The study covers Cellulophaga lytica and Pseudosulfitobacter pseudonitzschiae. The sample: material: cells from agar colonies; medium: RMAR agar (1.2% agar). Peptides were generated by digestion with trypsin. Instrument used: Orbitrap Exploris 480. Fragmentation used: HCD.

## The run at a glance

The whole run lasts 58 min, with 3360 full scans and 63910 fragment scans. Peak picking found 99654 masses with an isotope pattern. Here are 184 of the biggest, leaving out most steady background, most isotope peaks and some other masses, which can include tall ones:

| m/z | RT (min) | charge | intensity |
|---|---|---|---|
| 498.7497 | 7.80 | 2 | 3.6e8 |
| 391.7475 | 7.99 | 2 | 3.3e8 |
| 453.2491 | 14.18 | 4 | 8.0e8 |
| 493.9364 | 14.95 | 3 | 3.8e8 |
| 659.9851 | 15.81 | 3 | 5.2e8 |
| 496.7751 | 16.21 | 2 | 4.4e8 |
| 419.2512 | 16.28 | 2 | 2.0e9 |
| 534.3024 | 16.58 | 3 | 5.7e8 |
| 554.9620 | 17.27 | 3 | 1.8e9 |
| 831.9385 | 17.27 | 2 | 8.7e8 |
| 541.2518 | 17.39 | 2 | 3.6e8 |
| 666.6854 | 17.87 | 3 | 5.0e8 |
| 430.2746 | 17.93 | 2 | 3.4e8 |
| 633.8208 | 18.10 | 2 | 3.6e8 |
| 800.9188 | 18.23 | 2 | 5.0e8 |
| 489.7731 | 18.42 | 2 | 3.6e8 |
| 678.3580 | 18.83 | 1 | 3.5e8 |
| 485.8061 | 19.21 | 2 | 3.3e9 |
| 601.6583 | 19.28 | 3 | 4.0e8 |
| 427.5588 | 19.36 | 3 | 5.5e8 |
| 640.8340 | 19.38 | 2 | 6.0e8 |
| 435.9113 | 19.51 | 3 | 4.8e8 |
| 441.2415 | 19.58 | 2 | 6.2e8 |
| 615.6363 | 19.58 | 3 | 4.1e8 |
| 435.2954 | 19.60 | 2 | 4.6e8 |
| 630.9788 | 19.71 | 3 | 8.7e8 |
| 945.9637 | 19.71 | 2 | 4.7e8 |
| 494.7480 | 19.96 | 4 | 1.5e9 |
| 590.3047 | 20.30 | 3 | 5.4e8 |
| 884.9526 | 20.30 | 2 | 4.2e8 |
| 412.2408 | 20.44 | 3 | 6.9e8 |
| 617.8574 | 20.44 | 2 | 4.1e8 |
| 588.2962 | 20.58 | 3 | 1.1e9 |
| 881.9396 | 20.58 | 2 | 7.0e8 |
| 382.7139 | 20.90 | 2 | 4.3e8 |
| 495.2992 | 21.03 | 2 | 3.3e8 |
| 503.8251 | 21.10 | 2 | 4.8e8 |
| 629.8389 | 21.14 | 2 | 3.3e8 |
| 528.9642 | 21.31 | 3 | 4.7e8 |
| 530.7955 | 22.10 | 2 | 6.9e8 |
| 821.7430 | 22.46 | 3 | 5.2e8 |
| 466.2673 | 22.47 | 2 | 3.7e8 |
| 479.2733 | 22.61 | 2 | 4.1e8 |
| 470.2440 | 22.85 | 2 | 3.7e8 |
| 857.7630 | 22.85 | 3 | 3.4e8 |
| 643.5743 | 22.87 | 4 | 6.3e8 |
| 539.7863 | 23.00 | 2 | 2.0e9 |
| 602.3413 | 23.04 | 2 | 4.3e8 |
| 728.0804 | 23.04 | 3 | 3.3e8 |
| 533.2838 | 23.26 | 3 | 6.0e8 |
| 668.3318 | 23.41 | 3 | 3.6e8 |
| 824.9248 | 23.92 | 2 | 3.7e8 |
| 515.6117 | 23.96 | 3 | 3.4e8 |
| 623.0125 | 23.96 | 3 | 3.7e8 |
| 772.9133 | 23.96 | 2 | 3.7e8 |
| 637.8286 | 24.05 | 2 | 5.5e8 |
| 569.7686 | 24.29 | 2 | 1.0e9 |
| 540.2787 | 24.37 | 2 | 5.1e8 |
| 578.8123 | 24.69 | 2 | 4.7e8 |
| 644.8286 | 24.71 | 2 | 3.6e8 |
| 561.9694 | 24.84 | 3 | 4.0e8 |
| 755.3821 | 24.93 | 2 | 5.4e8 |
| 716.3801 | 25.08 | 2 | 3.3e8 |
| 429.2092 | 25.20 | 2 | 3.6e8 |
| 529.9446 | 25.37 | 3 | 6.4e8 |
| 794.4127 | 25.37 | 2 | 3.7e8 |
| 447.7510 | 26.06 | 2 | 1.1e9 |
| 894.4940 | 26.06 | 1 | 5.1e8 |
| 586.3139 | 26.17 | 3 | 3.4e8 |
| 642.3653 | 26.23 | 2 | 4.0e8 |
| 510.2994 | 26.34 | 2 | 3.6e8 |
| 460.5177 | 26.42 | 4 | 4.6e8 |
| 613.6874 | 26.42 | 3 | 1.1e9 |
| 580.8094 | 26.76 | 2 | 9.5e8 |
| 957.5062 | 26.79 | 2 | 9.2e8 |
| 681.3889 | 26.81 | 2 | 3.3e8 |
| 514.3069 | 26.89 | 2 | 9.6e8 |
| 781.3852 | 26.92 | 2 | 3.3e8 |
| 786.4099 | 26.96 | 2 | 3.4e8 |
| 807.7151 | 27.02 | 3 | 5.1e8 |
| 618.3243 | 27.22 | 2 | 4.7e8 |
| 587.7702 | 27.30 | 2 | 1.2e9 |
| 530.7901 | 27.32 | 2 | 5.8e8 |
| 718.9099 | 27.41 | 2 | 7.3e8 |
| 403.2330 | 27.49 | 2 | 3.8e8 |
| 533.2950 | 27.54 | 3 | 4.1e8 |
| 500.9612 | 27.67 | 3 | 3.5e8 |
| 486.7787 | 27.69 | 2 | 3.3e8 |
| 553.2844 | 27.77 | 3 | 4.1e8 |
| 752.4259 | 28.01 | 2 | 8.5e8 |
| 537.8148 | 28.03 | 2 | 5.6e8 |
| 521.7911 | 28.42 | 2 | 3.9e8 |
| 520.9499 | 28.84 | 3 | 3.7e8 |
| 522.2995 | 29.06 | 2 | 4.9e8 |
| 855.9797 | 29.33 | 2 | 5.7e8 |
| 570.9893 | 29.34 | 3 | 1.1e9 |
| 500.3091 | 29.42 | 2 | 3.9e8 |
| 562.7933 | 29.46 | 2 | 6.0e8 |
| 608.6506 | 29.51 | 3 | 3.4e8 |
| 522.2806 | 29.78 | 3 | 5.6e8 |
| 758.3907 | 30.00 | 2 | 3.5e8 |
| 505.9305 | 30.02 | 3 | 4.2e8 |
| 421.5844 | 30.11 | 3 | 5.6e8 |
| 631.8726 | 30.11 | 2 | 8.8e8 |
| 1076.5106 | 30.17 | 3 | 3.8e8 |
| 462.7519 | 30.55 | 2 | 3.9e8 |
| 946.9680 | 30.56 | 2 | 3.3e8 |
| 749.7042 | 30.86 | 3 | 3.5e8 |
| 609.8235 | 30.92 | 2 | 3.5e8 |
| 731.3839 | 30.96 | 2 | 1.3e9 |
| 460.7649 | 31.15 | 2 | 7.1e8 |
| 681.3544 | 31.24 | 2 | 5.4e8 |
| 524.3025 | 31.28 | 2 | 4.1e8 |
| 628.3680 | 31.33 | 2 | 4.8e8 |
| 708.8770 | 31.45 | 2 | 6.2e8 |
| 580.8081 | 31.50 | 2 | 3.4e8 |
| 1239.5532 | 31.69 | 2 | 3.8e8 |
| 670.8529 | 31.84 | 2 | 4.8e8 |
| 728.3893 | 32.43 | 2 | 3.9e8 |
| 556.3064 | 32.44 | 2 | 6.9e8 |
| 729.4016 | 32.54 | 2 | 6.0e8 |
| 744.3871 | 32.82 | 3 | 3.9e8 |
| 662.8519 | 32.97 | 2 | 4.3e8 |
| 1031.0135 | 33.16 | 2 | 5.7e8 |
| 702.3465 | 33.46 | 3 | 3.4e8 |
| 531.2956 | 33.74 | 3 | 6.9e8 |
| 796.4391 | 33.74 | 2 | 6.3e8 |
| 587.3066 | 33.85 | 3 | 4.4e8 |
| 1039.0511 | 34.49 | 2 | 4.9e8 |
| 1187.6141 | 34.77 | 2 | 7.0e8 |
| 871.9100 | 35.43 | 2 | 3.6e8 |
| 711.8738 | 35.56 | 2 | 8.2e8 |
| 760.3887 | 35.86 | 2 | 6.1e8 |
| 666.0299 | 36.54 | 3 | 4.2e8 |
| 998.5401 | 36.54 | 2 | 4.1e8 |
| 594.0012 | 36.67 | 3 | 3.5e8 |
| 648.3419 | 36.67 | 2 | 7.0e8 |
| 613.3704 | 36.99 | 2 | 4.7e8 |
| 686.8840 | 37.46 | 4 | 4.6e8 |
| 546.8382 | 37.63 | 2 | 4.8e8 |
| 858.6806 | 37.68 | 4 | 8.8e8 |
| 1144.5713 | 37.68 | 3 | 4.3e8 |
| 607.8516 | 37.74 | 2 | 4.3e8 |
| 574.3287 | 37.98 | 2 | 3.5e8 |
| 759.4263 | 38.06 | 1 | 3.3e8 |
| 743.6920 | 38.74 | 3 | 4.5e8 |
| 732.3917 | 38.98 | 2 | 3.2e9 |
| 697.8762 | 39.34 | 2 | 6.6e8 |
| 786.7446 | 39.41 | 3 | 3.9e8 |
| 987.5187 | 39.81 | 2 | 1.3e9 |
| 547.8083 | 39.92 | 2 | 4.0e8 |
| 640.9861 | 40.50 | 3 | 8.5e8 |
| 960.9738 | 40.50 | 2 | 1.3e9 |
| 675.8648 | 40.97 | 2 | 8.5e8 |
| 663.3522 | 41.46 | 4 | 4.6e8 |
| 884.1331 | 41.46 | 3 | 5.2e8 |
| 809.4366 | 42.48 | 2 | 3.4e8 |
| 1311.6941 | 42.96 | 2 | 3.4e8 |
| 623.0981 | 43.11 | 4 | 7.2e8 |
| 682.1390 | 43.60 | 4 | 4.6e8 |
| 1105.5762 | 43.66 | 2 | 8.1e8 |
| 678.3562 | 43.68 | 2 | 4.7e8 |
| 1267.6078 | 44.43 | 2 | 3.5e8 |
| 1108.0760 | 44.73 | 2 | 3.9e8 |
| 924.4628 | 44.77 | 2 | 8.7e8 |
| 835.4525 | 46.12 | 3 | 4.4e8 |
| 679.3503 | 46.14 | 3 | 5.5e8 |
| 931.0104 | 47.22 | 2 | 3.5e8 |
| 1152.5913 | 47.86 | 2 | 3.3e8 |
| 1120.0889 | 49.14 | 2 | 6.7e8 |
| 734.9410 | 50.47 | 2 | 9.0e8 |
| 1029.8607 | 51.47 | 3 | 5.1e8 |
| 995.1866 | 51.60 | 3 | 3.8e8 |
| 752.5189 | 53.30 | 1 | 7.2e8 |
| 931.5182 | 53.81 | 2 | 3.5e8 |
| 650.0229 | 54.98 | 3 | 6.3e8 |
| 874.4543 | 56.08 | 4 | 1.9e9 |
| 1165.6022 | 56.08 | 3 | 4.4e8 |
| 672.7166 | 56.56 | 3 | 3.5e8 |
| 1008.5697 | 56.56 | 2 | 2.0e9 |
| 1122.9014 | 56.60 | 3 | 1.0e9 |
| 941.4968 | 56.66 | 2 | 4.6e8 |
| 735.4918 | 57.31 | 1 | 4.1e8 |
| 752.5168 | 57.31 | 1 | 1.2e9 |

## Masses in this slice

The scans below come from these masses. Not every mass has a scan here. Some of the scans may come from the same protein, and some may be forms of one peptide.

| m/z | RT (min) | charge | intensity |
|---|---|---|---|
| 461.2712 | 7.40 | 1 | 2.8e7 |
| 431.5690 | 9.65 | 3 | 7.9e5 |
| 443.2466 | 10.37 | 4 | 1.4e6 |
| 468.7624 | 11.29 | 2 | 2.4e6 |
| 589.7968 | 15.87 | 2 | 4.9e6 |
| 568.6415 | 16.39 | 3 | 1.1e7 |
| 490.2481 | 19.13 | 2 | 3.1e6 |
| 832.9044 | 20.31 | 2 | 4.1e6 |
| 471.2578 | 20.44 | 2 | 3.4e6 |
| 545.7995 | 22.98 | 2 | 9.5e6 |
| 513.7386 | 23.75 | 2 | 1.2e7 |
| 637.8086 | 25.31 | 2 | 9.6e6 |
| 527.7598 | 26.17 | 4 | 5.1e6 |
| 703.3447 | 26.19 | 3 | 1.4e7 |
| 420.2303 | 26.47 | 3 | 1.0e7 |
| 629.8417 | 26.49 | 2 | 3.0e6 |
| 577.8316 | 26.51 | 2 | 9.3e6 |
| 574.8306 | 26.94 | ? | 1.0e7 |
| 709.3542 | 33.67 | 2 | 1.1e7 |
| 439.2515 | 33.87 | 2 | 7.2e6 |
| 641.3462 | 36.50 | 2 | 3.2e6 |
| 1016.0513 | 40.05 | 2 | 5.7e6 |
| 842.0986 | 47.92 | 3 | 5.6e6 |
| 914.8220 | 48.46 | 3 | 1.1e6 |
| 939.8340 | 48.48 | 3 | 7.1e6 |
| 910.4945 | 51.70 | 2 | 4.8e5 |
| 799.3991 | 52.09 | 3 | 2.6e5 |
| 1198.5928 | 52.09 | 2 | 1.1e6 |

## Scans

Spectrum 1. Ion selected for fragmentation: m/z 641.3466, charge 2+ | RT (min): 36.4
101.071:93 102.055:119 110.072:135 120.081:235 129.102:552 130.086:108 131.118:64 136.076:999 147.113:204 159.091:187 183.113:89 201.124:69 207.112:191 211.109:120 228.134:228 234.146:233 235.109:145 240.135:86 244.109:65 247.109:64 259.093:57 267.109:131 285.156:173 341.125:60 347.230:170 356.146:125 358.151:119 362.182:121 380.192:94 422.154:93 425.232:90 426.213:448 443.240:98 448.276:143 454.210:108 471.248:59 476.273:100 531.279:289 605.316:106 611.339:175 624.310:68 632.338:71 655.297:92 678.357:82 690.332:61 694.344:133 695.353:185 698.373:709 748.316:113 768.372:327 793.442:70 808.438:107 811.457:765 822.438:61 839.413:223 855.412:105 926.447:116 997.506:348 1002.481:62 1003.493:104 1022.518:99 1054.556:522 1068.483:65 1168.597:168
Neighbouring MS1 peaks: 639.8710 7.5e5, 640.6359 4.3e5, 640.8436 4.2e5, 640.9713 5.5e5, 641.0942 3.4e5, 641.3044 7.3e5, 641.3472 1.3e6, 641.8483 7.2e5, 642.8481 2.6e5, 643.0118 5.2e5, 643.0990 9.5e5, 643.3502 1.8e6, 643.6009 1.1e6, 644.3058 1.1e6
Sequence: LNGWLSYTLSK (confident)
Protein: TonB-dependent receptor plug (Celly_0016, F0RFA9)
Ion assignments: 129.102 -> y1-H2O, 130.086 -> y1-NH3, 136.076 -> imm(Y), 147.113 -> y1, 159.091 -> imm(W), 183.113 -> int(LS-H2O), 201.124 -> int(LS), 211.109 -> b2-NH3, 228.134 -> b2, 234.146 -> y2, 244.109 -> int(GW), 285.156 -> b3, 347.230 -> y3, 358.151 -> int(NGW), 448.276 -> y4, 454.210 -> b4-NH3, 611.339 -> y5, 632.338 -> parent-H2O^2+, 698.373 -> y6, 793.442 -> y7-H2O, 811.457 -> y7, 1054.556 -> y9, 1168.597 -> y10

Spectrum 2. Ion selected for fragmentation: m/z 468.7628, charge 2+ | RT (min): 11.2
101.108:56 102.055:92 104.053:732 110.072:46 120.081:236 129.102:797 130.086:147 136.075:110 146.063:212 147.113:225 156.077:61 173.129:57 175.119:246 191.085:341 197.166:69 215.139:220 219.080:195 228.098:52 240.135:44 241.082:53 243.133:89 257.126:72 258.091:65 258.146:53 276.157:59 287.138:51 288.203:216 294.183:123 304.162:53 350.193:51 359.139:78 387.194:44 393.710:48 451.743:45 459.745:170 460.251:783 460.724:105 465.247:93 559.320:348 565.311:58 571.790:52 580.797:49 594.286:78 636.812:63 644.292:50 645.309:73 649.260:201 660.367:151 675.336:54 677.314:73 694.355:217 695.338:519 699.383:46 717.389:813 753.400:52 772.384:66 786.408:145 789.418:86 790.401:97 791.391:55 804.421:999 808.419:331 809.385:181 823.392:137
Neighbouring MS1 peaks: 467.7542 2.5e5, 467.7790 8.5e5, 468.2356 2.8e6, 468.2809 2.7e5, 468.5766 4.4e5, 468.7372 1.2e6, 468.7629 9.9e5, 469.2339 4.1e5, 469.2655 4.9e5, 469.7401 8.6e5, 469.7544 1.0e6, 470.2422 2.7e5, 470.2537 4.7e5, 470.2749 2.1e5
Sequence: KGAEEKFK (possible)
Protein: Heat shock protein DnaJ domain protein (Celly_1599, F0RA79), if the peptide is right
Ion assignments: 101.108 -> a1, 102.055 -> imm(E), 120.081 -> imm(F), 129.102 -> y1-H2O, 130.086 -> y1-NH3, 147.113 -> y1, 240.135 -> b3-NH3, 294.183 -> y2, 387.194 -> b7-NH3^2+, 460.251 -> parent-NH3^2+, 772.384 -> b7-H2O, 790.401 -> b7, 791.391 -> y7-NH3, 808.419 -> y7
Apparently also in the isolation window: MSGTVGVER, 2+, precursor 468.23. Ions: 175.119 -> y1, 219.080 -> b2, 304.162 -> y2, 559.320 -> y5, 660.367 -> y6, 717.389 -> y7, 804.421 -> y8

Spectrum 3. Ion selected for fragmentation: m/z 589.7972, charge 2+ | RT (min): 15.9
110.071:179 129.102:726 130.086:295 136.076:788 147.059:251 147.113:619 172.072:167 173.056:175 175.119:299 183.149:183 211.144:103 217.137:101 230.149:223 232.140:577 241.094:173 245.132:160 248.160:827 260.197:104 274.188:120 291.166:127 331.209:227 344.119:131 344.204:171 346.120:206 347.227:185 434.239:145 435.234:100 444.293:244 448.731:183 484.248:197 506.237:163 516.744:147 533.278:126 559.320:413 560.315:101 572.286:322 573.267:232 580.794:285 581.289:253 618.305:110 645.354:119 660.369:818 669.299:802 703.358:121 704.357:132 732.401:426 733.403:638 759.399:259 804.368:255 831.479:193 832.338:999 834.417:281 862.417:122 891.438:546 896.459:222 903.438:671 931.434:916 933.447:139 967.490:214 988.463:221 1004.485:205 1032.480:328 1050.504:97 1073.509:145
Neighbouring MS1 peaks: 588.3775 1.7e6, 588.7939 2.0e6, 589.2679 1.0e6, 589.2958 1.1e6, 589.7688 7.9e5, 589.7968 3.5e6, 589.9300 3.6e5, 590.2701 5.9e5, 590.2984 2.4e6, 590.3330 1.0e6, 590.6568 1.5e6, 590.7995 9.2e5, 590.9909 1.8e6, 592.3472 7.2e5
Sequence: RGEYYYVTK (confident)
Protein: DNA helicase PriA (Celly_1133, F0RFL3)
Ion assignments: 129.102 -> y1-H2O, 130.086 -> y1-NH3, 136.076 -> imm(Y), 147.113 -> y1, 230.149 -> y2-H2O, 248.160 -> y2, 347.227 -> y3, 506.237 -> b4, 516.744 -> b8^2+, 580.794 -> parent-H2O^2+, 581.289 -> parent-NH3^2+, 669.299 -> b5, 903.438 -> a7, 931.434 -> b7, 1004.485 -> a8, 1032.480 -> b8

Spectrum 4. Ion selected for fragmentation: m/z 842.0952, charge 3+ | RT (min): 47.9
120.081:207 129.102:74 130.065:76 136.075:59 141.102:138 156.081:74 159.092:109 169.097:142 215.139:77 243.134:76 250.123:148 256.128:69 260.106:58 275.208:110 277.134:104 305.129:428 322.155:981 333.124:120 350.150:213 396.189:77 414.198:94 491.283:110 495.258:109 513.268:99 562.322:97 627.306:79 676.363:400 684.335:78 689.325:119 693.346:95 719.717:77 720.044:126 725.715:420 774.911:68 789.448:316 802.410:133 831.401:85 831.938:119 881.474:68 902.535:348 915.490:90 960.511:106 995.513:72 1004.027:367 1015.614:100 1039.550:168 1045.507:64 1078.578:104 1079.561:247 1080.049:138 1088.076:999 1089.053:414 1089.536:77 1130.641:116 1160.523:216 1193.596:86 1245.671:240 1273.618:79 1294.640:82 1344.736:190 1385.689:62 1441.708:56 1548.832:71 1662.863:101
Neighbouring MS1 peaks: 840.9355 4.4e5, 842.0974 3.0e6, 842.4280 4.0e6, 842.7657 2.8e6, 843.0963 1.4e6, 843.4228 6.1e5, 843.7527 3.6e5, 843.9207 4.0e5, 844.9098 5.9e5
Sequence: WYPASGTVNGFVDDILINASEKK (confident)
Protein: DNA helicase PriA (Celly_1133, F0RFL3)
Ion assignments: 120.081 -> imm(F), 129.102 -> y1-H2O, 136.075 -> imm(Y), 141.102 -> int(PA-CO), 159.092 -> imm(W), 169.097 -> int(PA), 256.128 -> int(PAS), 275.208 -> y2, 322.155 -> a2, 350.150 -> b2, 414.198 -> int(PASGT), 491.283 -> y4, 513.268 -> int(PASGTV), 562.322 -> y5, 676.363 -> y6, 725.715 -> y21^3+, 774.911 -> y14^2+, 789.448 -> y7, 831.938 -> y15^2+, 881.474 -> y16^2+, 902.535 -> y8, 960.511 -> y18^2+, 995.513 -> y19-NH3^2+, 1004.027 -> y19^2+, 1015.614 -> y9, 1039.550 -> y20^2+, 1079.561 -> y21-NH3^2+, 1088.076 -> y21^2+, 1130.641 -> y10, 1245.671 -> y11, 1344.736 -> y12, 1548.832 -> y14, 1662.863 -> y15

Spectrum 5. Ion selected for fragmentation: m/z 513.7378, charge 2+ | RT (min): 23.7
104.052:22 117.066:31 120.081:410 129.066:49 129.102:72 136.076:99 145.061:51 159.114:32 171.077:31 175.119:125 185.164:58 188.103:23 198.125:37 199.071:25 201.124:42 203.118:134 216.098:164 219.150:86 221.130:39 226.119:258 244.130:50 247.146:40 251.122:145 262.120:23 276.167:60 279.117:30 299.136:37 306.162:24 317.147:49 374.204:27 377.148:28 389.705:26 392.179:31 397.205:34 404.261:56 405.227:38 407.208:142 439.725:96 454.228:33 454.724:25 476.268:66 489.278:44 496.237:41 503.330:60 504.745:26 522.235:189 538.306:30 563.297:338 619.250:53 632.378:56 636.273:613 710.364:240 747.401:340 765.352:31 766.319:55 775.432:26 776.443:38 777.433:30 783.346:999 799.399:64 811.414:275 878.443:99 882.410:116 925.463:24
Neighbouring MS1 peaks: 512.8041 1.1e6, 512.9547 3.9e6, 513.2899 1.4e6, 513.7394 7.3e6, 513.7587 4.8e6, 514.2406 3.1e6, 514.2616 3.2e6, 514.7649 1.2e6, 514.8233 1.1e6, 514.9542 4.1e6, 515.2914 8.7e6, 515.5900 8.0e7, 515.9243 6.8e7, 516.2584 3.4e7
Sequence: GSVFNDMTR (confident)
Protein: Heat shock protein DnaJ domain protein (Celly_1599, F0RA79)
Ion assignments: 104.052 -> imm(M), 117.066 -> a2, 120.081 -> imm(F), 145.061 -> b2, 175.119 -> y1, 219.150 -> int(VF-CO), 226.119 -> b3-H2O, 244.130 -> b3, 247.146 -> int(VF), 262.120 -> int(FN), 276.167 -> y2, 377.148 -> int(FND), 392.179 -> y6^2+, 407.208 -> y3, 522.235 -> y4, 619.250 -> y5-NH3, 636.273 -> y5, 766.319 -> y6-NH3, 783.346 -> y6, 882.410 -> y7
Apparently also in the isolation window: TNTFSAVMR, 2+, precursor 513.76. Ions: 216.098 -> b2, 306.162 -> y2, 317.147 -> b3, 405.227 -> y3, 476.268 -> y4, 563.297 -> y5, 710.364 -> y6, 811.414 -> y7, 925.463 -> y8

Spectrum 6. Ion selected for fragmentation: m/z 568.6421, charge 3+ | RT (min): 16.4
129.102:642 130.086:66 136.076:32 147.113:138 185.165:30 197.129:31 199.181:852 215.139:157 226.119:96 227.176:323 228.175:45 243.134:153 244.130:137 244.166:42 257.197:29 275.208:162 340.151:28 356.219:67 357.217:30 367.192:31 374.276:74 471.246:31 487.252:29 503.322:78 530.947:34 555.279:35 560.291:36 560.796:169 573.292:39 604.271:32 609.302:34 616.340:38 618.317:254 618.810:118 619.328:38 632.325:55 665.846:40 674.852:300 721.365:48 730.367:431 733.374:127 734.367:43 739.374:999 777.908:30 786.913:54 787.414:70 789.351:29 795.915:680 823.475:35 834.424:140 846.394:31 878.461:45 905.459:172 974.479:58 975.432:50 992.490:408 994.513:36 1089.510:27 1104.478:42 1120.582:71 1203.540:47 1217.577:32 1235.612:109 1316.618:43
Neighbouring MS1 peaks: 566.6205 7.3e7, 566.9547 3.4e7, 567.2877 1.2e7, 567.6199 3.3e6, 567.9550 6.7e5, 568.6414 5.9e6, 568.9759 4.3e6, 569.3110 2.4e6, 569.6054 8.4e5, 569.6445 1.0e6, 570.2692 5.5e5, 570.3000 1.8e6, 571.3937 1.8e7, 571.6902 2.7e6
Sequence: ILEIDKSATDDEVKK (confident)
Protein: Heat shock protein DnaJ domain protein (Celly_1599, F0RA79)
Ion assignments: 129.102 -> y1-H2O, 130.086 -> y1-NH3, 147.113 -> y1, 199.181 -> a2, 215.139 -> int(LE-CO), 227.176 -> b2, 243.134 -> int(LE), 244.130 -> int(DK), 257.197 -> y2-H2O, 275.208 -> y2, 356.219 -> b3, 367.192 -> y6^2+, 374.276 -> y3, 471.246 -> int(LEID), 503.322 -> y4, 530.947 -> y14^3+, 560.796 -> y10^2+, 609.302 -> y11-H2O^2+, 665.846 -> y12-H2O^2+, 674.852 -> y12^2+, 730.367 -> y13-H2O^2+, 733.374 -> y6, 739.374 -> y13^2+, 786.913 -> y14-H2O^2+, 787.414 -> y14-H2O^2+ M+1, 795.915 -> y14^2+, 834.424 -> y7, 905.459 -> y8, 974.479 -> y9-H2O, 992.490 -> y9, 1120.582 -> y10, 1235.612 -> y11

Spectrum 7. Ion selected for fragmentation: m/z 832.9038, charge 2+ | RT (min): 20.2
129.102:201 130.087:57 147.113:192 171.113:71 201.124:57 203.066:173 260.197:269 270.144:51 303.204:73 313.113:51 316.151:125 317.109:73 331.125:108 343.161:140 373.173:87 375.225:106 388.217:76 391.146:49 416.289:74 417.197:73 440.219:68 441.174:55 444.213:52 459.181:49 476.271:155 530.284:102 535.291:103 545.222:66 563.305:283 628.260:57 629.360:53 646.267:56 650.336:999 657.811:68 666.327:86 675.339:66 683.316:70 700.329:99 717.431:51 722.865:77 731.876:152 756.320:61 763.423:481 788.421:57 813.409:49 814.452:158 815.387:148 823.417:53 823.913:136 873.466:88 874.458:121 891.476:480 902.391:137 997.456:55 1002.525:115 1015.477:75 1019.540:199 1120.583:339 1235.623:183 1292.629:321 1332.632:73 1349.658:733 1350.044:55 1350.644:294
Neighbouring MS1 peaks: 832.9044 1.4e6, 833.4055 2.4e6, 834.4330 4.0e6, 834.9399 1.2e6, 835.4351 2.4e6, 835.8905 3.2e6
Sequence: SDIGGDTQQISSTDIK (confident)
Protein: DNA helicase PriA (Celly_1133, F0RFL3)
Ion assignments: 129.102 -> y1-H2O, 130.087 -> y1-NH3, 147.113 -> y1, 171.113 -> int(IG), 201.124 -> int(IS), 203.066 -> b2, 260.197 -> y2, 316.151 -> b3, 331.125 -> int(GGDT), 343.161 -> int(DIGG), 373.173 -> b4, 375.225 -> y3, 391.146 -> int(SSTD), 417.197 -> int(STDI), 476.271 -> y4, 545.222 -> b6, 563.305 -> y5, 628.260 -> b7-H2O, 646.267 -> b7, 650.336 -> y6, 666.327 -> y13-H2O^2+, 675.339 -> y13^2+, 722.865 -> y14-H2O^2+, 731.876 -> y14^2+, 756.320 -> b8-H2O, 763.423 -> y7, 873.466 -> y8-H2O, 874.458 -> y8-NH3, 891.476 -> y8, 902.391 -> b9, 997.456 -> b10-H2O, 1002.525 -> y9-NH3, 1015.477 -> b10, 1019.540 -> y9, 1120.583 -> y10, 1235.623 -> y11, 1292.629 -> y12, 1332.632 -> y13-NH3, 1349.658 -> y13

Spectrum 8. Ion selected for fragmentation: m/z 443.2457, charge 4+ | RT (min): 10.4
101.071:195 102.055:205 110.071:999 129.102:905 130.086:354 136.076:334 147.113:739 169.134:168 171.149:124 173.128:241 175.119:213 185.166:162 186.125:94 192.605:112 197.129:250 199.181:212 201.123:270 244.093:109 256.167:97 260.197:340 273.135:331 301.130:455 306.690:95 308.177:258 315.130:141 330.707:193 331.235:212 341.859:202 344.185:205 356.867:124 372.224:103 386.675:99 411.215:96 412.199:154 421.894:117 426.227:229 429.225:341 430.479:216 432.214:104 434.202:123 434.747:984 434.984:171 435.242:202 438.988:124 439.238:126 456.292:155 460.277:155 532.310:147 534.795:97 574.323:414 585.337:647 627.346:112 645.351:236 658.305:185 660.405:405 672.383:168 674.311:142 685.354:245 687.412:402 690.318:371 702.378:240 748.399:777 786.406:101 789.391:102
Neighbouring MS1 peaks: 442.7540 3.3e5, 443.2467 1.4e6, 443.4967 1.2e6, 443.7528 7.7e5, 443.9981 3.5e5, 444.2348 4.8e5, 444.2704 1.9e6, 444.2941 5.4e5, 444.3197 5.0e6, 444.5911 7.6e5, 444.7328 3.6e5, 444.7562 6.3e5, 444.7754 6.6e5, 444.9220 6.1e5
Sequence: KYHPDKVVTQNEAIK (confident)
Protein: Heat shock protein DnaJ domain protein (Celly_1599, F0RA79)
Ion assignments: 101.071 -> imm(Q), 102.055 -> imm(E), 110.071 -> imm(H), 129.102 -> y1-H2O, 130.086 -> y1-NH3, 136.076 -> imm(Y), 147.113 -> y1, 260.197 -> y2, 315.130 -> int(NEA), 331.235 -> y3, 356.867 -> b9^3+, 411.215 -> b3-H2O, 412.199 -> b3-NH3, 426.227 -> b7-NH3^2+, 429.225 -> b3, 438.988 -> parent-NH3^4+, 439.238 -> parent-NH3^4+ M+1, 460.277 -> y4, 534.795 -> b9^2+, 574.323 -> y5, 685.354 -> y6-NH3, 702.378 -> y6, 786.406 -> y7-NH3

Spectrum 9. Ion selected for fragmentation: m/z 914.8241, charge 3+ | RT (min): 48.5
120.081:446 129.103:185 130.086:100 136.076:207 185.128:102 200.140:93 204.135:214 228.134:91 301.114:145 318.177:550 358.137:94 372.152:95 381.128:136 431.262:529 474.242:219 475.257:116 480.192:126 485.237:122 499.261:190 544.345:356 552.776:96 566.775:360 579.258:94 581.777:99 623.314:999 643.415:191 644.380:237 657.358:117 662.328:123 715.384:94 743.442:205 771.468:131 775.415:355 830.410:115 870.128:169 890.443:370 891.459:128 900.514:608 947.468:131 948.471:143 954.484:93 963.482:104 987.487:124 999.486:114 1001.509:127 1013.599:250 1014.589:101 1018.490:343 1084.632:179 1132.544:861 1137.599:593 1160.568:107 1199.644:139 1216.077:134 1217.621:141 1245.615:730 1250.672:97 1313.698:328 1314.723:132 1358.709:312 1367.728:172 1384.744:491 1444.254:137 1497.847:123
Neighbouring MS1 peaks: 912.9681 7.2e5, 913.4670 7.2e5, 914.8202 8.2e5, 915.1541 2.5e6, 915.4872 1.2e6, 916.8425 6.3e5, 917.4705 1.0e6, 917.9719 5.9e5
Sequence: NRIDYIDGANLIANDAIEQVILNGK (confident)
Protein: TonB-dependent receptor plug (Celly_0016, F0RFA9)
Ion assignments: 129.103 -> y1-H2O, 130.086 -> y1-NH3, 136.076 -> imm(Y), 185.128 -> int(IA), 200.140 -> int(NL-CO), 204.135 -> y2, 228.134 -> int(NL), 301.114 -> int(AND), 318.177 -> y3, 358.137 -> int(DGAN), 372.152 -> int(ANDA), 431.262 -> y4, 474.242 -> b8^2+, 499.261 -> b4, 544.345 -> y5, 566.775 -> b10^2+, 623.314 -> b11^2+, 643.415 -> y6, 657.358 -> y12^2+, 662.328 -> b5, 715.384 -> b13^2+, 771.468 -> y7, 775.415 -> b6, 890.443 -> b7, 900.514 -> y8, 947.468 -> b8, 948.471 -> b8 M+1, 1013.599 -> y9, 1018.490 -> b9, 1084.632 -> y10, 1132.544 -> b10, 1199.644 -> y11, 1245.615 -> b11, 1313.698 -> y12, 1314.723 -> y24^2+, 1358.709 -> b12, 1367.728 -> y13-NH3, 1384.744 -> y13, 1497.847 -> y14

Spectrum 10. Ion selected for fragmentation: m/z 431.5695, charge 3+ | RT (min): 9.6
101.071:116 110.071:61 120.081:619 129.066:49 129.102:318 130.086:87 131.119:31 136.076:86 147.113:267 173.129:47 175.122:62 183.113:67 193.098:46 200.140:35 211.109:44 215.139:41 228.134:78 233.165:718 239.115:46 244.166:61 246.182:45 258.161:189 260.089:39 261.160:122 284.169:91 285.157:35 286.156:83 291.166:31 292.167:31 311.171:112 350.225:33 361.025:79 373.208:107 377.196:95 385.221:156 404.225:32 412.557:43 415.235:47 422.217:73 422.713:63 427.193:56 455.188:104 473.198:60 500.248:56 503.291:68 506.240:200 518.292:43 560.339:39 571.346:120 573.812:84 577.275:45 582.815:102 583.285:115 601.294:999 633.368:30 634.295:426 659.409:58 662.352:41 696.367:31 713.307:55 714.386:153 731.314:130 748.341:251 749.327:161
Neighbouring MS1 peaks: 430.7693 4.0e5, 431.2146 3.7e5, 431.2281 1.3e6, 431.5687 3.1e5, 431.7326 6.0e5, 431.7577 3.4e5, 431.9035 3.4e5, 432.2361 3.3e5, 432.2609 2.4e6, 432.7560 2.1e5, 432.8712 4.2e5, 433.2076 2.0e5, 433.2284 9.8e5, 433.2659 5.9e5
Sequence: unassigned
Several fragments fit a peptide of similar m/z: LNGAEMAR, 2+, precursor 431.21. Ions: 228.134 -> b2, 285.157 -> b3, 377.196 -> y3, 506.240 -> y4, 577.275 -> y5, 634.295 -> y6, 748.341 -> y7

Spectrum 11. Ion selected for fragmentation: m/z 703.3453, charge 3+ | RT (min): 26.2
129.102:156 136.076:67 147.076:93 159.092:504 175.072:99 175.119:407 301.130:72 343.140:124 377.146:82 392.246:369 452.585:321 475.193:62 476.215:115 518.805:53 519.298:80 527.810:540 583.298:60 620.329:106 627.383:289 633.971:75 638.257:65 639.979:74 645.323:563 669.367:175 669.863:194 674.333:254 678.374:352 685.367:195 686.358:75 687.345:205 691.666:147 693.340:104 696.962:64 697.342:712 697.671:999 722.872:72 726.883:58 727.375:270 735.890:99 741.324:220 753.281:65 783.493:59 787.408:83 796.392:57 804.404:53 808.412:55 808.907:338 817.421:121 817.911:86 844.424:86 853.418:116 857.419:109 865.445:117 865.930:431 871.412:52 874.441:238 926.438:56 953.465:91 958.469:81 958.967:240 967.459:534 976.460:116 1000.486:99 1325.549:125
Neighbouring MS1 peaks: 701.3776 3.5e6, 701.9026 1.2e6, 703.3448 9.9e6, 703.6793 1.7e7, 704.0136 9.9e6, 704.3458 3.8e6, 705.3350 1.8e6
Sequence: SSWNYDVSDRDRPLLER (confident)
Protein: Putative phosphohistidine phosphatase, SixA (Celly_2566, F0RIN9)
Ion assignments: 136.076 -> imm(Y), 147.076 -> a2, 159.092 -> imm(W), 175.072 -> b2, 175.119 -> y1, 301.130 -> int(WN), 343.140 -> b3-H2O, 392.246 -> y6^2+, 475.193 -> b4, 518.805 -> y8-H2O^2+, 519.298 -> y8-NH3^2+, 527.810 -> y8^2+, 583.298 -> y14^3+, 620.329 -> y10-NH3^2+, 627.383 -> y5, 638.257 -> b5, 645.323 -> y15^3+, 669.367 -> y11-H2O^2+, 669.863 -> y11-NH3^2+, 674.333 -> y16^3+, 678.374 -> y11^2+, 697.342 -> parent-H2O^3+, 697.671 -> parent-NH3^3+, 726.883 -> y12-H2O^2+, 727.375 -> y12-NH3^2+, 735.890 -> y12^2+, 741.324 -> b12^2+, 753.281 -> b6, 808.412 -> y13-H2O^2+, 808.907 -> y13-NH3^2+, 817.421 -> y13^2+, 865.930 -> y14-NH3^2+, 874.441 -> y14^2+, 958.967 -> y15-NH3^2+, 967.459 -> b16^2+, 1325.549 -> b11

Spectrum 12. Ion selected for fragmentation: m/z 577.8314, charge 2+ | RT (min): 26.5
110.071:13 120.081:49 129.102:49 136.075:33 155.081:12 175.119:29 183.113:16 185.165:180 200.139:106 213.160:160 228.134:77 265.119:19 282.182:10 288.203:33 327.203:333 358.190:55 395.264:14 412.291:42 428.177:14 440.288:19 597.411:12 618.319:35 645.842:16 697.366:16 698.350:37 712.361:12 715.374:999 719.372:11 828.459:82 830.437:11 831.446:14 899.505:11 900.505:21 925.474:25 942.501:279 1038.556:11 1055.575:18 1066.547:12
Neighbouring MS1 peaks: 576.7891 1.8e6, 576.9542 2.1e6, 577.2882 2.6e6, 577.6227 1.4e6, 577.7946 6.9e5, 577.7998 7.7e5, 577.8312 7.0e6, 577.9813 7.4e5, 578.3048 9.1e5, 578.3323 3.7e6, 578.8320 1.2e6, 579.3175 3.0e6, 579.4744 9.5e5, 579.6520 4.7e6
Sequence: VLNIPSNELR (confident)
Protein: Putative phosphohistidine phosphatase, SixA (Celly_2566, F0RIN9)
Ion assignments: 175.119 -> y1, 185.165 -> a2, 200.139 -> int(LN-CO), 213.160 -> b2, 228.134 -> int(LN), 288.203 -> y2, 327.203 -> b3, 358.190 -> y6^2+, 412.291 -> a4, 428.177 -> int(PSNE), 440.288 -> b4, 618.319 -> y5, 697.366 -> y6-H2O, 698.350 -> y6-NH3, 715.374 -> y6, 828.459 -> y7, 925.474 -> y8-NH3, 942.501 -> y8, 1038.556 -> y9-NH3, 1055.575 -> y9

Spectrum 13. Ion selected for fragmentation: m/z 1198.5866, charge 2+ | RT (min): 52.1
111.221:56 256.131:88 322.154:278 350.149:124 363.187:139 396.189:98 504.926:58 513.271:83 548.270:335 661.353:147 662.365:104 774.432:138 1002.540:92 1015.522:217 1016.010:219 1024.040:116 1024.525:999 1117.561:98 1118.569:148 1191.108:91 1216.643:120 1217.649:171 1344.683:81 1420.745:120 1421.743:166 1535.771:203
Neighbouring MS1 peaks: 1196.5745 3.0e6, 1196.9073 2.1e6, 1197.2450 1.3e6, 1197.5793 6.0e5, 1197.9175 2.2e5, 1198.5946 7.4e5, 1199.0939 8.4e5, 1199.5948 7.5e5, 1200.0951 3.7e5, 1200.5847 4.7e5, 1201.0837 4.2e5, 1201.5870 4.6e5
Against scan 4, this peptide measures about 128.11 Da lighter. Shared peaks include that scan's b2. Shifted by that mass: scan 4's y4 to 363.187 (y3 here), y6 to 548.270 (y5 here), y7 to 661.353 (y6 here), y8 to 774.432 (y7 here), y10 to 1002.540 (y9 here).
Sequence: WYPASGTVNGFVDDILINASEK (probable)
Protein: DNA helicase PriA (Celly_1133, F0RFL3)
Ion assignments: 256.131 -> int(PAS), 322.154 -> a2, 350.149 -> b2, 363.187 -> y3, 548.270 -> y5, 661.353 -> y6, 774.432 -> y7, 1002.540 -> y9, 1015.522 -> y20-NH3^2+, 1024.040 -> y20^2+, 1117.561 -> y10, 1216.643 -> y11, 1217.649 -> y11 M+1, 1420.745 -> y13, 1421.743 -> y13 M+1

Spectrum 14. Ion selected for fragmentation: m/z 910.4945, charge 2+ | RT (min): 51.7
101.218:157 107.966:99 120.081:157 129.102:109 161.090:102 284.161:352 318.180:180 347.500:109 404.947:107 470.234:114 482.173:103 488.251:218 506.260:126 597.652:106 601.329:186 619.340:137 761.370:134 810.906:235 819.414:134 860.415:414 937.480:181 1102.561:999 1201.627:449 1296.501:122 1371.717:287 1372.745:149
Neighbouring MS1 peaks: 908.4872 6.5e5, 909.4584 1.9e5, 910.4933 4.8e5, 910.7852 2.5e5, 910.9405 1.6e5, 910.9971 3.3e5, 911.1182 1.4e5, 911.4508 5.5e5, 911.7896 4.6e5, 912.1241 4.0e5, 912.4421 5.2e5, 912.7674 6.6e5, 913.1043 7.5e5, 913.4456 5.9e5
Sequence: TSIFGIVPSVTYNFKF (probable)
Protein: TonB-dependent receptor plug (Celly_0016, F0RFA9)
Ion assignments: 120.081 -> imm(F), 161.090 -> a2, 284.161 -> b3-H2O, 318.180 -> int(IFG), 488.251 -> b5-H2O, 506.260 -> b5, 601.329 -> b6-H2O, 619.340 -> b6, 819.414 -> y6, 1102.561 -> y9, 1201.627 -> y10, 1371.717 -> y12

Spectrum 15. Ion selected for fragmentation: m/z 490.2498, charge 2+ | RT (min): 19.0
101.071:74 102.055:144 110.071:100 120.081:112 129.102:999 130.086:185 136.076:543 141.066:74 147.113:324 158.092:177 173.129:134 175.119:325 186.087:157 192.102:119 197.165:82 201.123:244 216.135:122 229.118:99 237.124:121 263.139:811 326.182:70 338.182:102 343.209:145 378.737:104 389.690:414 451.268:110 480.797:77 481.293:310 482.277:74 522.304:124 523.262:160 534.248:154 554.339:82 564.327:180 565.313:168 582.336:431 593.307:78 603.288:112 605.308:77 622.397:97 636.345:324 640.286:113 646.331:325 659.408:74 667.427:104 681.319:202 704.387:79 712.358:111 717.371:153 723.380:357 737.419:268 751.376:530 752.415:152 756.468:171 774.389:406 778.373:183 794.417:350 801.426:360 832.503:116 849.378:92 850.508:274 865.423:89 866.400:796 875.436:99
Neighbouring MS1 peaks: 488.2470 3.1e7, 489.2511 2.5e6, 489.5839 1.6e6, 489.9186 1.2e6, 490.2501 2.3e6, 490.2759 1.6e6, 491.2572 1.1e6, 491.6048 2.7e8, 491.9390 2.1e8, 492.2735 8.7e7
Sequence: NAASINFSR (likely)
Protein: TonB-dependent receptor plug (Celly_0016, F0RFA9), if the peptide is right
Ion assignments: 120.081 -> imm(F), 158.092 -> a2, 175.119 -> y1, 186.087 -> b2, 523.262 -> y4, 636.345 -> y5, 723.380 -> y6, 794.417 -> y7

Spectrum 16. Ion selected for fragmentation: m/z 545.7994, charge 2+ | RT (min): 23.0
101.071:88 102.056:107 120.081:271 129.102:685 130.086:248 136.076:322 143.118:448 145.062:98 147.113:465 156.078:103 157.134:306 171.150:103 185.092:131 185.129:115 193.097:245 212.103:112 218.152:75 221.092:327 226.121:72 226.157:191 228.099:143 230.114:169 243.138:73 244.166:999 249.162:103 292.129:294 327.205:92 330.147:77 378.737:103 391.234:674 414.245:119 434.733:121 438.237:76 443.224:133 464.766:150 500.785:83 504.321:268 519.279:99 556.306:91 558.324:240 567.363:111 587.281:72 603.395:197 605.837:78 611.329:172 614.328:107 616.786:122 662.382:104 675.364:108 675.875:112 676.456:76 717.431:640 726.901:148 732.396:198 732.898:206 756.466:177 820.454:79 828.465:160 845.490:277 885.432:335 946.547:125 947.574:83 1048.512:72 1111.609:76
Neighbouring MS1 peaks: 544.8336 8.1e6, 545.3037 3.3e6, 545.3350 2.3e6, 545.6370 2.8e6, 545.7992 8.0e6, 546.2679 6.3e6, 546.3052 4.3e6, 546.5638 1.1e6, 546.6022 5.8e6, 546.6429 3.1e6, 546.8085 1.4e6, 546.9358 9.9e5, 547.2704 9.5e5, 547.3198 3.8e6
Sequence: GSTQNVIFPK (confident)
Protein: Putative phosphohistidine phosphatase, SixA (Celly_2566, F0RIN9)
Ion assignments: 101.071 -> imm(Q), 120.081 -> imm(F), 129.102 -> y1-H2O, 130.086 -> y1-NH3, 145.062 -> b2, 147.113 -> y1, 226.157 -> y2-H2O, 228.099 -> b3-H2O, 244.166 -> y2, 327.205 -> int(NVI), 391.234 -> y3, 443.224 -> int(TQNV), 464.766 -> y8-H2O^2+, 504.321 -> y4, 587.281 -> b6, 603.395 -> y5, 717.431 -> y6, 828.465 -> y7-NH3, 845.490 -> y7, 946.547 -> y8

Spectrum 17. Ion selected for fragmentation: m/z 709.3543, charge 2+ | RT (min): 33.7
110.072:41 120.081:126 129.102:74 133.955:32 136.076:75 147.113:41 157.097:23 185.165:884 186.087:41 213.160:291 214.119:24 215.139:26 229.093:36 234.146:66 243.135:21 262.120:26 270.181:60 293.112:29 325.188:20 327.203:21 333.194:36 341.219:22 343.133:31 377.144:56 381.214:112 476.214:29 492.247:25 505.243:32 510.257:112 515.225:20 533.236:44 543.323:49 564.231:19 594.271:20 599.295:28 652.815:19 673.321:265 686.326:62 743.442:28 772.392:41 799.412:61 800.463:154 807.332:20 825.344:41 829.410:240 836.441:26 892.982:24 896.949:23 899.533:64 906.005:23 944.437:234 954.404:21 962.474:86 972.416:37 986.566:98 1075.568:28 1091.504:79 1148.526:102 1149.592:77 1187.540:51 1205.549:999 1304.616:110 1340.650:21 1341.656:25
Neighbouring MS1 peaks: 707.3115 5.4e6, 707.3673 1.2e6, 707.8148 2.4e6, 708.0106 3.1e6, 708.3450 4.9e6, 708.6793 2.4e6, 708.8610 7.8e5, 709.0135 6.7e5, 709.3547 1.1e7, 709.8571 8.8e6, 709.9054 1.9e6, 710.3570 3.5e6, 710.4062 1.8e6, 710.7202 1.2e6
Sequence: NNNLYLSGYFGR (possible)
Protein: TonB-dependent receptor plug (Celly_0016, F0RFA9), if the peptide is right
Ion assignments: 120.081 -> imm(F), 136.076 -> imm(Y), 229.093 -> b2, 343.133 -> b3, 599.295 -> y5, 686.326 -> y6, 799.412 -> y7, 962.474 -> y8, 1075.568 -> y9

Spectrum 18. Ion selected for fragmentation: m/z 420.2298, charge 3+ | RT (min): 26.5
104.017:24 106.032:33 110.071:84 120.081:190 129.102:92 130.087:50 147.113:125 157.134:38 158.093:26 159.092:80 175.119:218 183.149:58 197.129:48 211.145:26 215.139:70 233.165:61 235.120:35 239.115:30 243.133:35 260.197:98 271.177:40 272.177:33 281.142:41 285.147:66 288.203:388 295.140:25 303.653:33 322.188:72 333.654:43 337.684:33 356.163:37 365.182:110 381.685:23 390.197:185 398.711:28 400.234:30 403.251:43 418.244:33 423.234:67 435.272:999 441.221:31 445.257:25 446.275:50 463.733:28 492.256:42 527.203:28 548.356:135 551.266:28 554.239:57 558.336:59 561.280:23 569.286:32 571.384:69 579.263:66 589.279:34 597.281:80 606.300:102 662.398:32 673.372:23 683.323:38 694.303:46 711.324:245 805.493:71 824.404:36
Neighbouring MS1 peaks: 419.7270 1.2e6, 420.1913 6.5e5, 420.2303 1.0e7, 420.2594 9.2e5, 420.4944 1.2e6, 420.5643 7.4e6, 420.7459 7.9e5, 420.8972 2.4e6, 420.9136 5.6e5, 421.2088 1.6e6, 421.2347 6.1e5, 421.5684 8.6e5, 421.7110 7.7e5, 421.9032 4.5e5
Sequence: ALHTC[+71.0371]NIFLR (probable)
Protein: Putative phosphohistidine phosphatase, SixA (Celly_2566, F0RIN9)
Ion assignments: 110.071 -> imm(H), 120.081 -> imm(F), 157.134 -> a2, 158.093 -> y1-NH3, 175.119 -> y1, 239.115 -> int(HT), 271.177 -> y2-NH3, 288.203 -> y2, 322.188 -> b3, 356.163 -> b6^2+, 418.244 -> y3-NH3, 423.234 -> b4, 435.272 -> y3, 527.203 -> int(HTC[+71.0371]N), 548.356 -> y4, 569.286 -> a5, 597.281 -> b5, 662.398 -> y5, 694.303 -> b6-NH3, 711.324 -> b6, 824.404 -> b7

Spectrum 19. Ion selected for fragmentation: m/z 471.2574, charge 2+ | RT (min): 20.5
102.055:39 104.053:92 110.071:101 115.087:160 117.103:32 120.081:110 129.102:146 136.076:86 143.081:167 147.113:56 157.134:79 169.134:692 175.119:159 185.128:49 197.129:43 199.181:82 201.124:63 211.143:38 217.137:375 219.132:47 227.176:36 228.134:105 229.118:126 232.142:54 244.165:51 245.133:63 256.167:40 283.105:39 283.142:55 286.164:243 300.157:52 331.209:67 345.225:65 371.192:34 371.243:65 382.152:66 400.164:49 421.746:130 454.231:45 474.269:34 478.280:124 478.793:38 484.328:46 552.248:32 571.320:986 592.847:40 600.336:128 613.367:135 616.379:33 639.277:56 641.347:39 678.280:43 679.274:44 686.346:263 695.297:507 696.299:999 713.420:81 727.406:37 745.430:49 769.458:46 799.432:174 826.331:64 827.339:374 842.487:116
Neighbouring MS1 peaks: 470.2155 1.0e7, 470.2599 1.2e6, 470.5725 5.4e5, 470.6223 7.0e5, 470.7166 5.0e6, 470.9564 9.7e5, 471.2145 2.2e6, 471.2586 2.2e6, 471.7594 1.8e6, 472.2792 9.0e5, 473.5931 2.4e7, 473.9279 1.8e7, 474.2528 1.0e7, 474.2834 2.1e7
Sequence: AALDPEGIR (confident)
Protein: DNA helicase PriA (Celly_1133, F0RFL3)
Ion assignments: 102.055 -> imm(E), 115.087 -> a2, 143.081 -> b2, 175.119 -> y1, 256.167 -> b3, 286.164 -> y5^2+, 300.157 -> int(ALD), 345.225 -> y3, 371.192 -> b4, 474.269 -> y4, 571.320 -> y5, 686.346 -> y6, 799.432 -> y7

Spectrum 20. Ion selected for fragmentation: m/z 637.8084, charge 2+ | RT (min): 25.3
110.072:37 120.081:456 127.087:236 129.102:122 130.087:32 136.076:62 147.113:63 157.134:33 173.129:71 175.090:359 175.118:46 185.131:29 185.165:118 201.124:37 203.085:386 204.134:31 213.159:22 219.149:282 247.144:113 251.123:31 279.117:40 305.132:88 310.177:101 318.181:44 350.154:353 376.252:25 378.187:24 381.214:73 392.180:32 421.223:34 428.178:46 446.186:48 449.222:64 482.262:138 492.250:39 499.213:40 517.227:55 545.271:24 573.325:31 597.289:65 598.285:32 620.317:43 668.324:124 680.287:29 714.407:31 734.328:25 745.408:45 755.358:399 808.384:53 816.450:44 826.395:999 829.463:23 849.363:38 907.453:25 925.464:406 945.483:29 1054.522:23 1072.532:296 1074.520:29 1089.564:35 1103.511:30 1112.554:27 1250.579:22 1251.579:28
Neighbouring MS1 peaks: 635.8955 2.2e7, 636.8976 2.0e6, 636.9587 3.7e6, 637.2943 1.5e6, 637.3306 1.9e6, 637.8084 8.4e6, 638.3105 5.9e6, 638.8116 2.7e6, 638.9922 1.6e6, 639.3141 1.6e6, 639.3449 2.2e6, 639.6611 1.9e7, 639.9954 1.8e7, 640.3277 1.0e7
Sequence: AMFVASADTAYK (confident)
Protein: Heat shock protein DnaJ domain protein (Celly_1599, F0RA79)
Ion assignments: 120.081 -> imm(F), 129.102 -> y1-H2O, 130.087 -> y1-NH3, 136.076 -> imm(Y), 147.113 -> y1, 175.090 -> a2, 203.085 -> b2, 219.149 -> int(FV-CO), 247.144 -> int(FV), 251.123 -> int(MF-CO), 279.117 -> int(MF), 310.177 -> y2, 318.181 -> int(FVA), 350.154 -> b3, 378.187 -> y7^2+, 381.214 -> y3, 449.222 -> b4, 482.262 -> y4, 597.289 -> y5, 668.324 -> y6, 755.358 -> y7, 808.384 -> y8-H2O, 826.395 -> y8, 907.453 -> y9-H2O, 925.464 -> y9, 1054.522 -> y10-H2O, 1072.532 -> y10

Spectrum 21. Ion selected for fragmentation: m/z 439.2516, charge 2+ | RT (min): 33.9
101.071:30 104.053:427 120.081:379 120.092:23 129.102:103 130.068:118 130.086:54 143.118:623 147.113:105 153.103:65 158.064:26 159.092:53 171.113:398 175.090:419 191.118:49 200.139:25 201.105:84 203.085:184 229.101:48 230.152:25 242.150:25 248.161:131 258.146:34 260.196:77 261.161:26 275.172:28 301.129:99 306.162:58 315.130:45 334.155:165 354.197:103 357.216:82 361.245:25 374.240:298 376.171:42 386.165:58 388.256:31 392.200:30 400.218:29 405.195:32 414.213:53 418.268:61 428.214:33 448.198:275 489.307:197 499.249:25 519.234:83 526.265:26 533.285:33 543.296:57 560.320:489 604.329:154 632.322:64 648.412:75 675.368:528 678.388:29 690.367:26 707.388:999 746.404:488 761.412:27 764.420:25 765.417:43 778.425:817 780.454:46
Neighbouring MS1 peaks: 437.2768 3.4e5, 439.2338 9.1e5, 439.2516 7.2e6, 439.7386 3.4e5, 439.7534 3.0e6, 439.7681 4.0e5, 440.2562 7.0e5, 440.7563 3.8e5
Sequence: VAFWNLK (confident)
Protein: DNA helicase PriA (Celly_1133, F0RFL3)
Ion assignments: 120.081 -> imm(F), 129.102 -> y1-H2O, 130.086 -> y1-NH3, 143.118 -> a2, 147.113 -> y1, 153.103 -> b2-H2O, 159.092 -> imm(W), 171.113 -> b2, 260.196 -> y2, 301.129 -> int(WN), 306.162 -> int(FW-CO), 334.155 -> int(FW), 354.197 -> y5^2+, 357.216 -> y3-NH3, 374.240 -> y3, 405.195 -> int(AFW), 414.213 -> int(WNL), 448.198 -> int(FWN), 519.234 -> int(AFWN), 543.296 -> y4-NH3, 560.320 -> y4, 690.367 -> y5-NH3, 707.388 -> y5, 778.425 -> y6

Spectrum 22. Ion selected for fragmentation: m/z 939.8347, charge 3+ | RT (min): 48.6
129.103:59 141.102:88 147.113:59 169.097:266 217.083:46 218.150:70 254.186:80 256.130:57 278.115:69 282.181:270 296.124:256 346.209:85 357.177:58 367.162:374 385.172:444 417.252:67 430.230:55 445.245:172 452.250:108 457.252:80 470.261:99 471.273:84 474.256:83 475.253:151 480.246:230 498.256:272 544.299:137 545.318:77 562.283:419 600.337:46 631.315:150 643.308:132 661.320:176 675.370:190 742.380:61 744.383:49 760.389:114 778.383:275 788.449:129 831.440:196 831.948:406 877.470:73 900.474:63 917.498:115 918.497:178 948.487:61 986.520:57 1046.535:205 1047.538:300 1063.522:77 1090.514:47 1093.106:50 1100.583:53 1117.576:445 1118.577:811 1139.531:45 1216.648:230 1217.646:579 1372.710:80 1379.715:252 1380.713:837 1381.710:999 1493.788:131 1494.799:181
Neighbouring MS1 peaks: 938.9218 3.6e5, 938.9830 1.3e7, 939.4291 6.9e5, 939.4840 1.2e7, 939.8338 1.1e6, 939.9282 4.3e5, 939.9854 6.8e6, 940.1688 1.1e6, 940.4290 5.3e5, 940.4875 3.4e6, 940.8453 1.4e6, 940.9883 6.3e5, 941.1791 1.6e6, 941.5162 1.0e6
Sequence: GINDAYLVASALKEPVIDAVFSSPANR (probable)
Protein: Putative phosphohistidine phosphatase, SixA (Celly_2566, F0RIN9)
Ion assignments: 430.230 -> y8-H2O^2+, 457.252 -> y4, 631.315 -> y6, 742.380 -> y14-H2O^2+, 760.389 -> y7-H2O, 778.383 -> y7, 948.487 -> y9, 986.520 -> y19^2+, 1063.522 -> y10, 1372.710 -> y13, 1380.713 -> y26^2+
Apparently also in the isolation window: ESPAIYVAEELLSEQAK, 2+, precursor 938.98. Ions: 147.113 -> y1, 217.083 -> b2, 218.150 -> y2, 346.209 -> y3, 385.172 -> b4, 475.253 -> y4, 498.256 -> b5, 562.283 -> y5, 661.320 -> b6, 675.370 -> y6, 788.449 -> y7, 1046.535 -> y9, 1117.576 -> y10

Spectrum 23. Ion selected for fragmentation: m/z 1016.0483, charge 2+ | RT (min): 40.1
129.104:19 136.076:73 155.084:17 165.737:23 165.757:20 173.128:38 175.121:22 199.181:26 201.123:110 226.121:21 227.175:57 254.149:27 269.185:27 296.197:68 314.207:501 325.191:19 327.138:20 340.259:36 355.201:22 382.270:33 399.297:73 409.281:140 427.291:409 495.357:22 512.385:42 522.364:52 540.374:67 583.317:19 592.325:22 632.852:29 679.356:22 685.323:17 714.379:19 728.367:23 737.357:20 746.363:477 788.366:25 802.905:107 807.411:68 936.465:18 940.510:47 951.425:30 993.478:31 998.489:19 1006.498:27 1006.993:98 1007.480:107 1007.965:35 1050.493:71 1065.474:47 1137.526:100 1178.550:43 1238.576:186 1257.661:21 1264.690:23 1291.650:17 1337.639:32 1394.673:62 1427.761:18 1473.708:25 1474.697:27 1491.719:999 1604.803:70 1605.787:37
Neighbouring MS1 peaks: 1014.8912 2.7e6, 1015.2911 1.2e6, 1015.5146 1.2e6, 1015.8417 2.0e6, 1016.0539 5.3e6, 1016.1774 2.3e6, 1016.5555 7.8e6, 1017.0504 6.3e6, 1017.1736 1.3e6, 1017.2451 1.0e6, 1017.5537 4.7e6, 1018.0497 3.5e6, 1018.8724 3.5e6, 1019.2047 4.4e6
Sequence: SILLLPGVTSGGEGASGFNVR (confident)
Protein: TonB-dependent receptor plug (Celly_0016, F0RFA9)
Ion assignments: 173.128 -> a2, 175.121 -> y1, 199.181 -> int(IL-CO), 201.123 -> b2, 227.175 -> int(IL), 254.149 -> int(PGV), 296.197 -> b3-H2O, 314.207 -> b3, 340.259 -> int(ILL), 355.201 -> int(PGVT), 399.297 -> a4, 409.281 -> b4-H2O, 427.291 -> b4, 512.385 -> a5, 522.364 -> b5-H2O, 540.374 -> b5, 592.325 -> y5, 679.356 -> y6, 737.357 -> y16-H2O^2+, 746.363 -> y16^2+, 802.905 -> y17^2+, 807.411 -> y8, 936.465 -> y9, 993.478 -> y10, 1050.493 -> y11, 1137.526 -> y12, 1238.576 -> y13, 1337.639 -> y14, 1394.673 -> y15, 1473.708 -> y16-H2O, 1474.697 -> y16-NH3, 1491.719 -> y16, 1604.803 -> y17

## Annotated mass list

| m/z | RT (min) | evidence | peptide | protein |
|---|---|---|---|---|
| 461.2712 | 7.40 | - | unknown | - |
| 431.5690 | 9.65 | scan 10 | unknown | - |
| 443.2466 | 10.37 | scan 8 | KYHPDKVVTQNEAIK | Heat shock protein DnaJ domain protein (F0RA79) |
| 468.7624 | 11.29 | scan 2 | KGAEEKFK (only a guess) | Heat shock protein DnaJ domain protein (F0RA79), if the peptide is right |
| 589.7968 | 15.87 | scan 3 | RGEYYYVTK | DNA helicase PriA (F0RFL3) |
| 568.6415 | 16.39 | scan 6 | ILEIDKSATDDEVKK | Heat shock protein DnaJ domain protein (F0RA79) |
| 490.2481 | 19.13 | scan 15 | NAASINFSR (uncertain) | TonB-dependent receptor plug (F0RFA9), if the peptide is right |
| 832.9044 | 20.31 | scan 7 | SDIGGDTQQISSTDIK | DNA helicase PriA (F0RFL3) |
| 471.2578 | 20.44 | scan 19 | AALDPEGIR | DNA helicase PriA (F0RFL3) |
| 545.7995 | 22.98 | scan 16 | GSTQNVIFPK | Putative phosphohistidine phosphatase, SixA (F0RIN9) |
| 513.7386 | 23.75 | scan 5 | GSVFNDMTR | Heat shock protein DnaJ domain protein (F0RA79) |
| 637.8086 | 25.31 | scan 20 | AMFVASADTAYK | Heat shock protein DnaJ domain protein (F0RA79) |
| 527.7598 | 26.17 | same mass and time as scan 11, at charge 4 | SSWNYDVSDRDRPLLER | Putative phosphohistidine phosphatase, SixA (F0RIN9) |
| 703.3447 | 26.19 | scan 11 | SSWNYDVSDRDRPLLER | Putative phosphohistidine phosphatase, SixA (F0RIN9) |
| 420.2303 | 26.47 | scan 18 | ALHTC[+71.0371]NIFLR | Putative phosphohistidine phosphatase, SixA (F0RIN9) |
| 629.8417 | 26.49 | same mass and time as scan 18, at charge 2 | ALHTC[+71.0371]NIFLR | Putative phosphohistidine phosphatase, SixA (F0RIN9) |
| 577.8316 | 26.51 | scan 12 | VLNIPSNELR | Putative phosphohistidine phosphatase, SixA (F0RIN9) |
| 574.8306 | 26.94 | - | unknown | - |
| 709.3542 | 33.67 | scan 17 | NNNLYLSGYFGR (only a guess) | TonB-dependent receptor plug (F0RFA9), if the peptide is right |
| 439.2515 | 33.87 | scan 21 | VAFWNLK | DNA helicase PriA (F0RFL3) |
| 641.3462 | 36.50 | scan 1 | LNGWLSYTLSK | TonB-dependent receptor plug (F0RFA9) |
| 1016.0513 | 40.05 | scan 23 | SILLLPGVTSGGEGASGFNVR | TonB-dependent receptor plug (F0RFA9) |
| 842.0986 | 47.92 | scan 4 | WYPASGTVNGFVDDILINASEKK | DNA helicase PriA (F0RFL3) |
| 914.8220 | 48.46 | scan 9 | NRIDYIDGANLIANDAIEQVILNGK | TonB-dependent receptor plug (F0RFA9) |
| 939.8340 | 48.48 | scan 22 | GINDAYLVASALKEPVIDAVFSSPANR | Putative phosphohistidine phosphatase, SixA (F0RIN9) |
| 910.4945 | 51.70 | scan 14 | TSIFGIVPSVTYNFKF | TonB-dependent receptor plug (F0RFA9) |
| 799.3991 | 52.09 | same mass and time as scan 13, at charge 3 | WYPASGTVNGFVDDILINASEK | DNA helicase PriA (F0RFL3) |
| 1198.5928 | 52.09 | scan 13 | WYPASGTVNGFVDDILINASEK | DNA helicase PriA (F0RFL3) |

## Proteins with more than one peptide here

- Scans 1, 9, 14 and 23: 4 peptides of TonB-dependent receptor plug (Celly_0016, F0RFA9). These scans cover residues 149-169, 584-608, 625-635 and 775-790 of its 790 residues. Scans 15 and 17 may belong here too.
- Scans 3, 4, 7, 13, 19 and 21: 6 peptides of DNA helicase PriA (Celly_1133, F0RFL3). These scans cover residues 145-153, 174-182, 200-222, 230-236 and 279-294 of its 360 residues.
- Scans 5, 6, 8 and 20: 4 peptides of Heat shock protein DnaJ domain protein (Celly_1599, F0RA79). These scans cover residues 42-50, 175-201 and 209-223 of its 247 residues. Scan 2 may belong here too.
- Scans 11, 12, 16, 18 and 22: 5 peptides of Putative phosphohistidine phosphatase, SixA (Celly_2566, F0RIN9). These scans cover residues 12-75 and 147-156 of its 161 residues.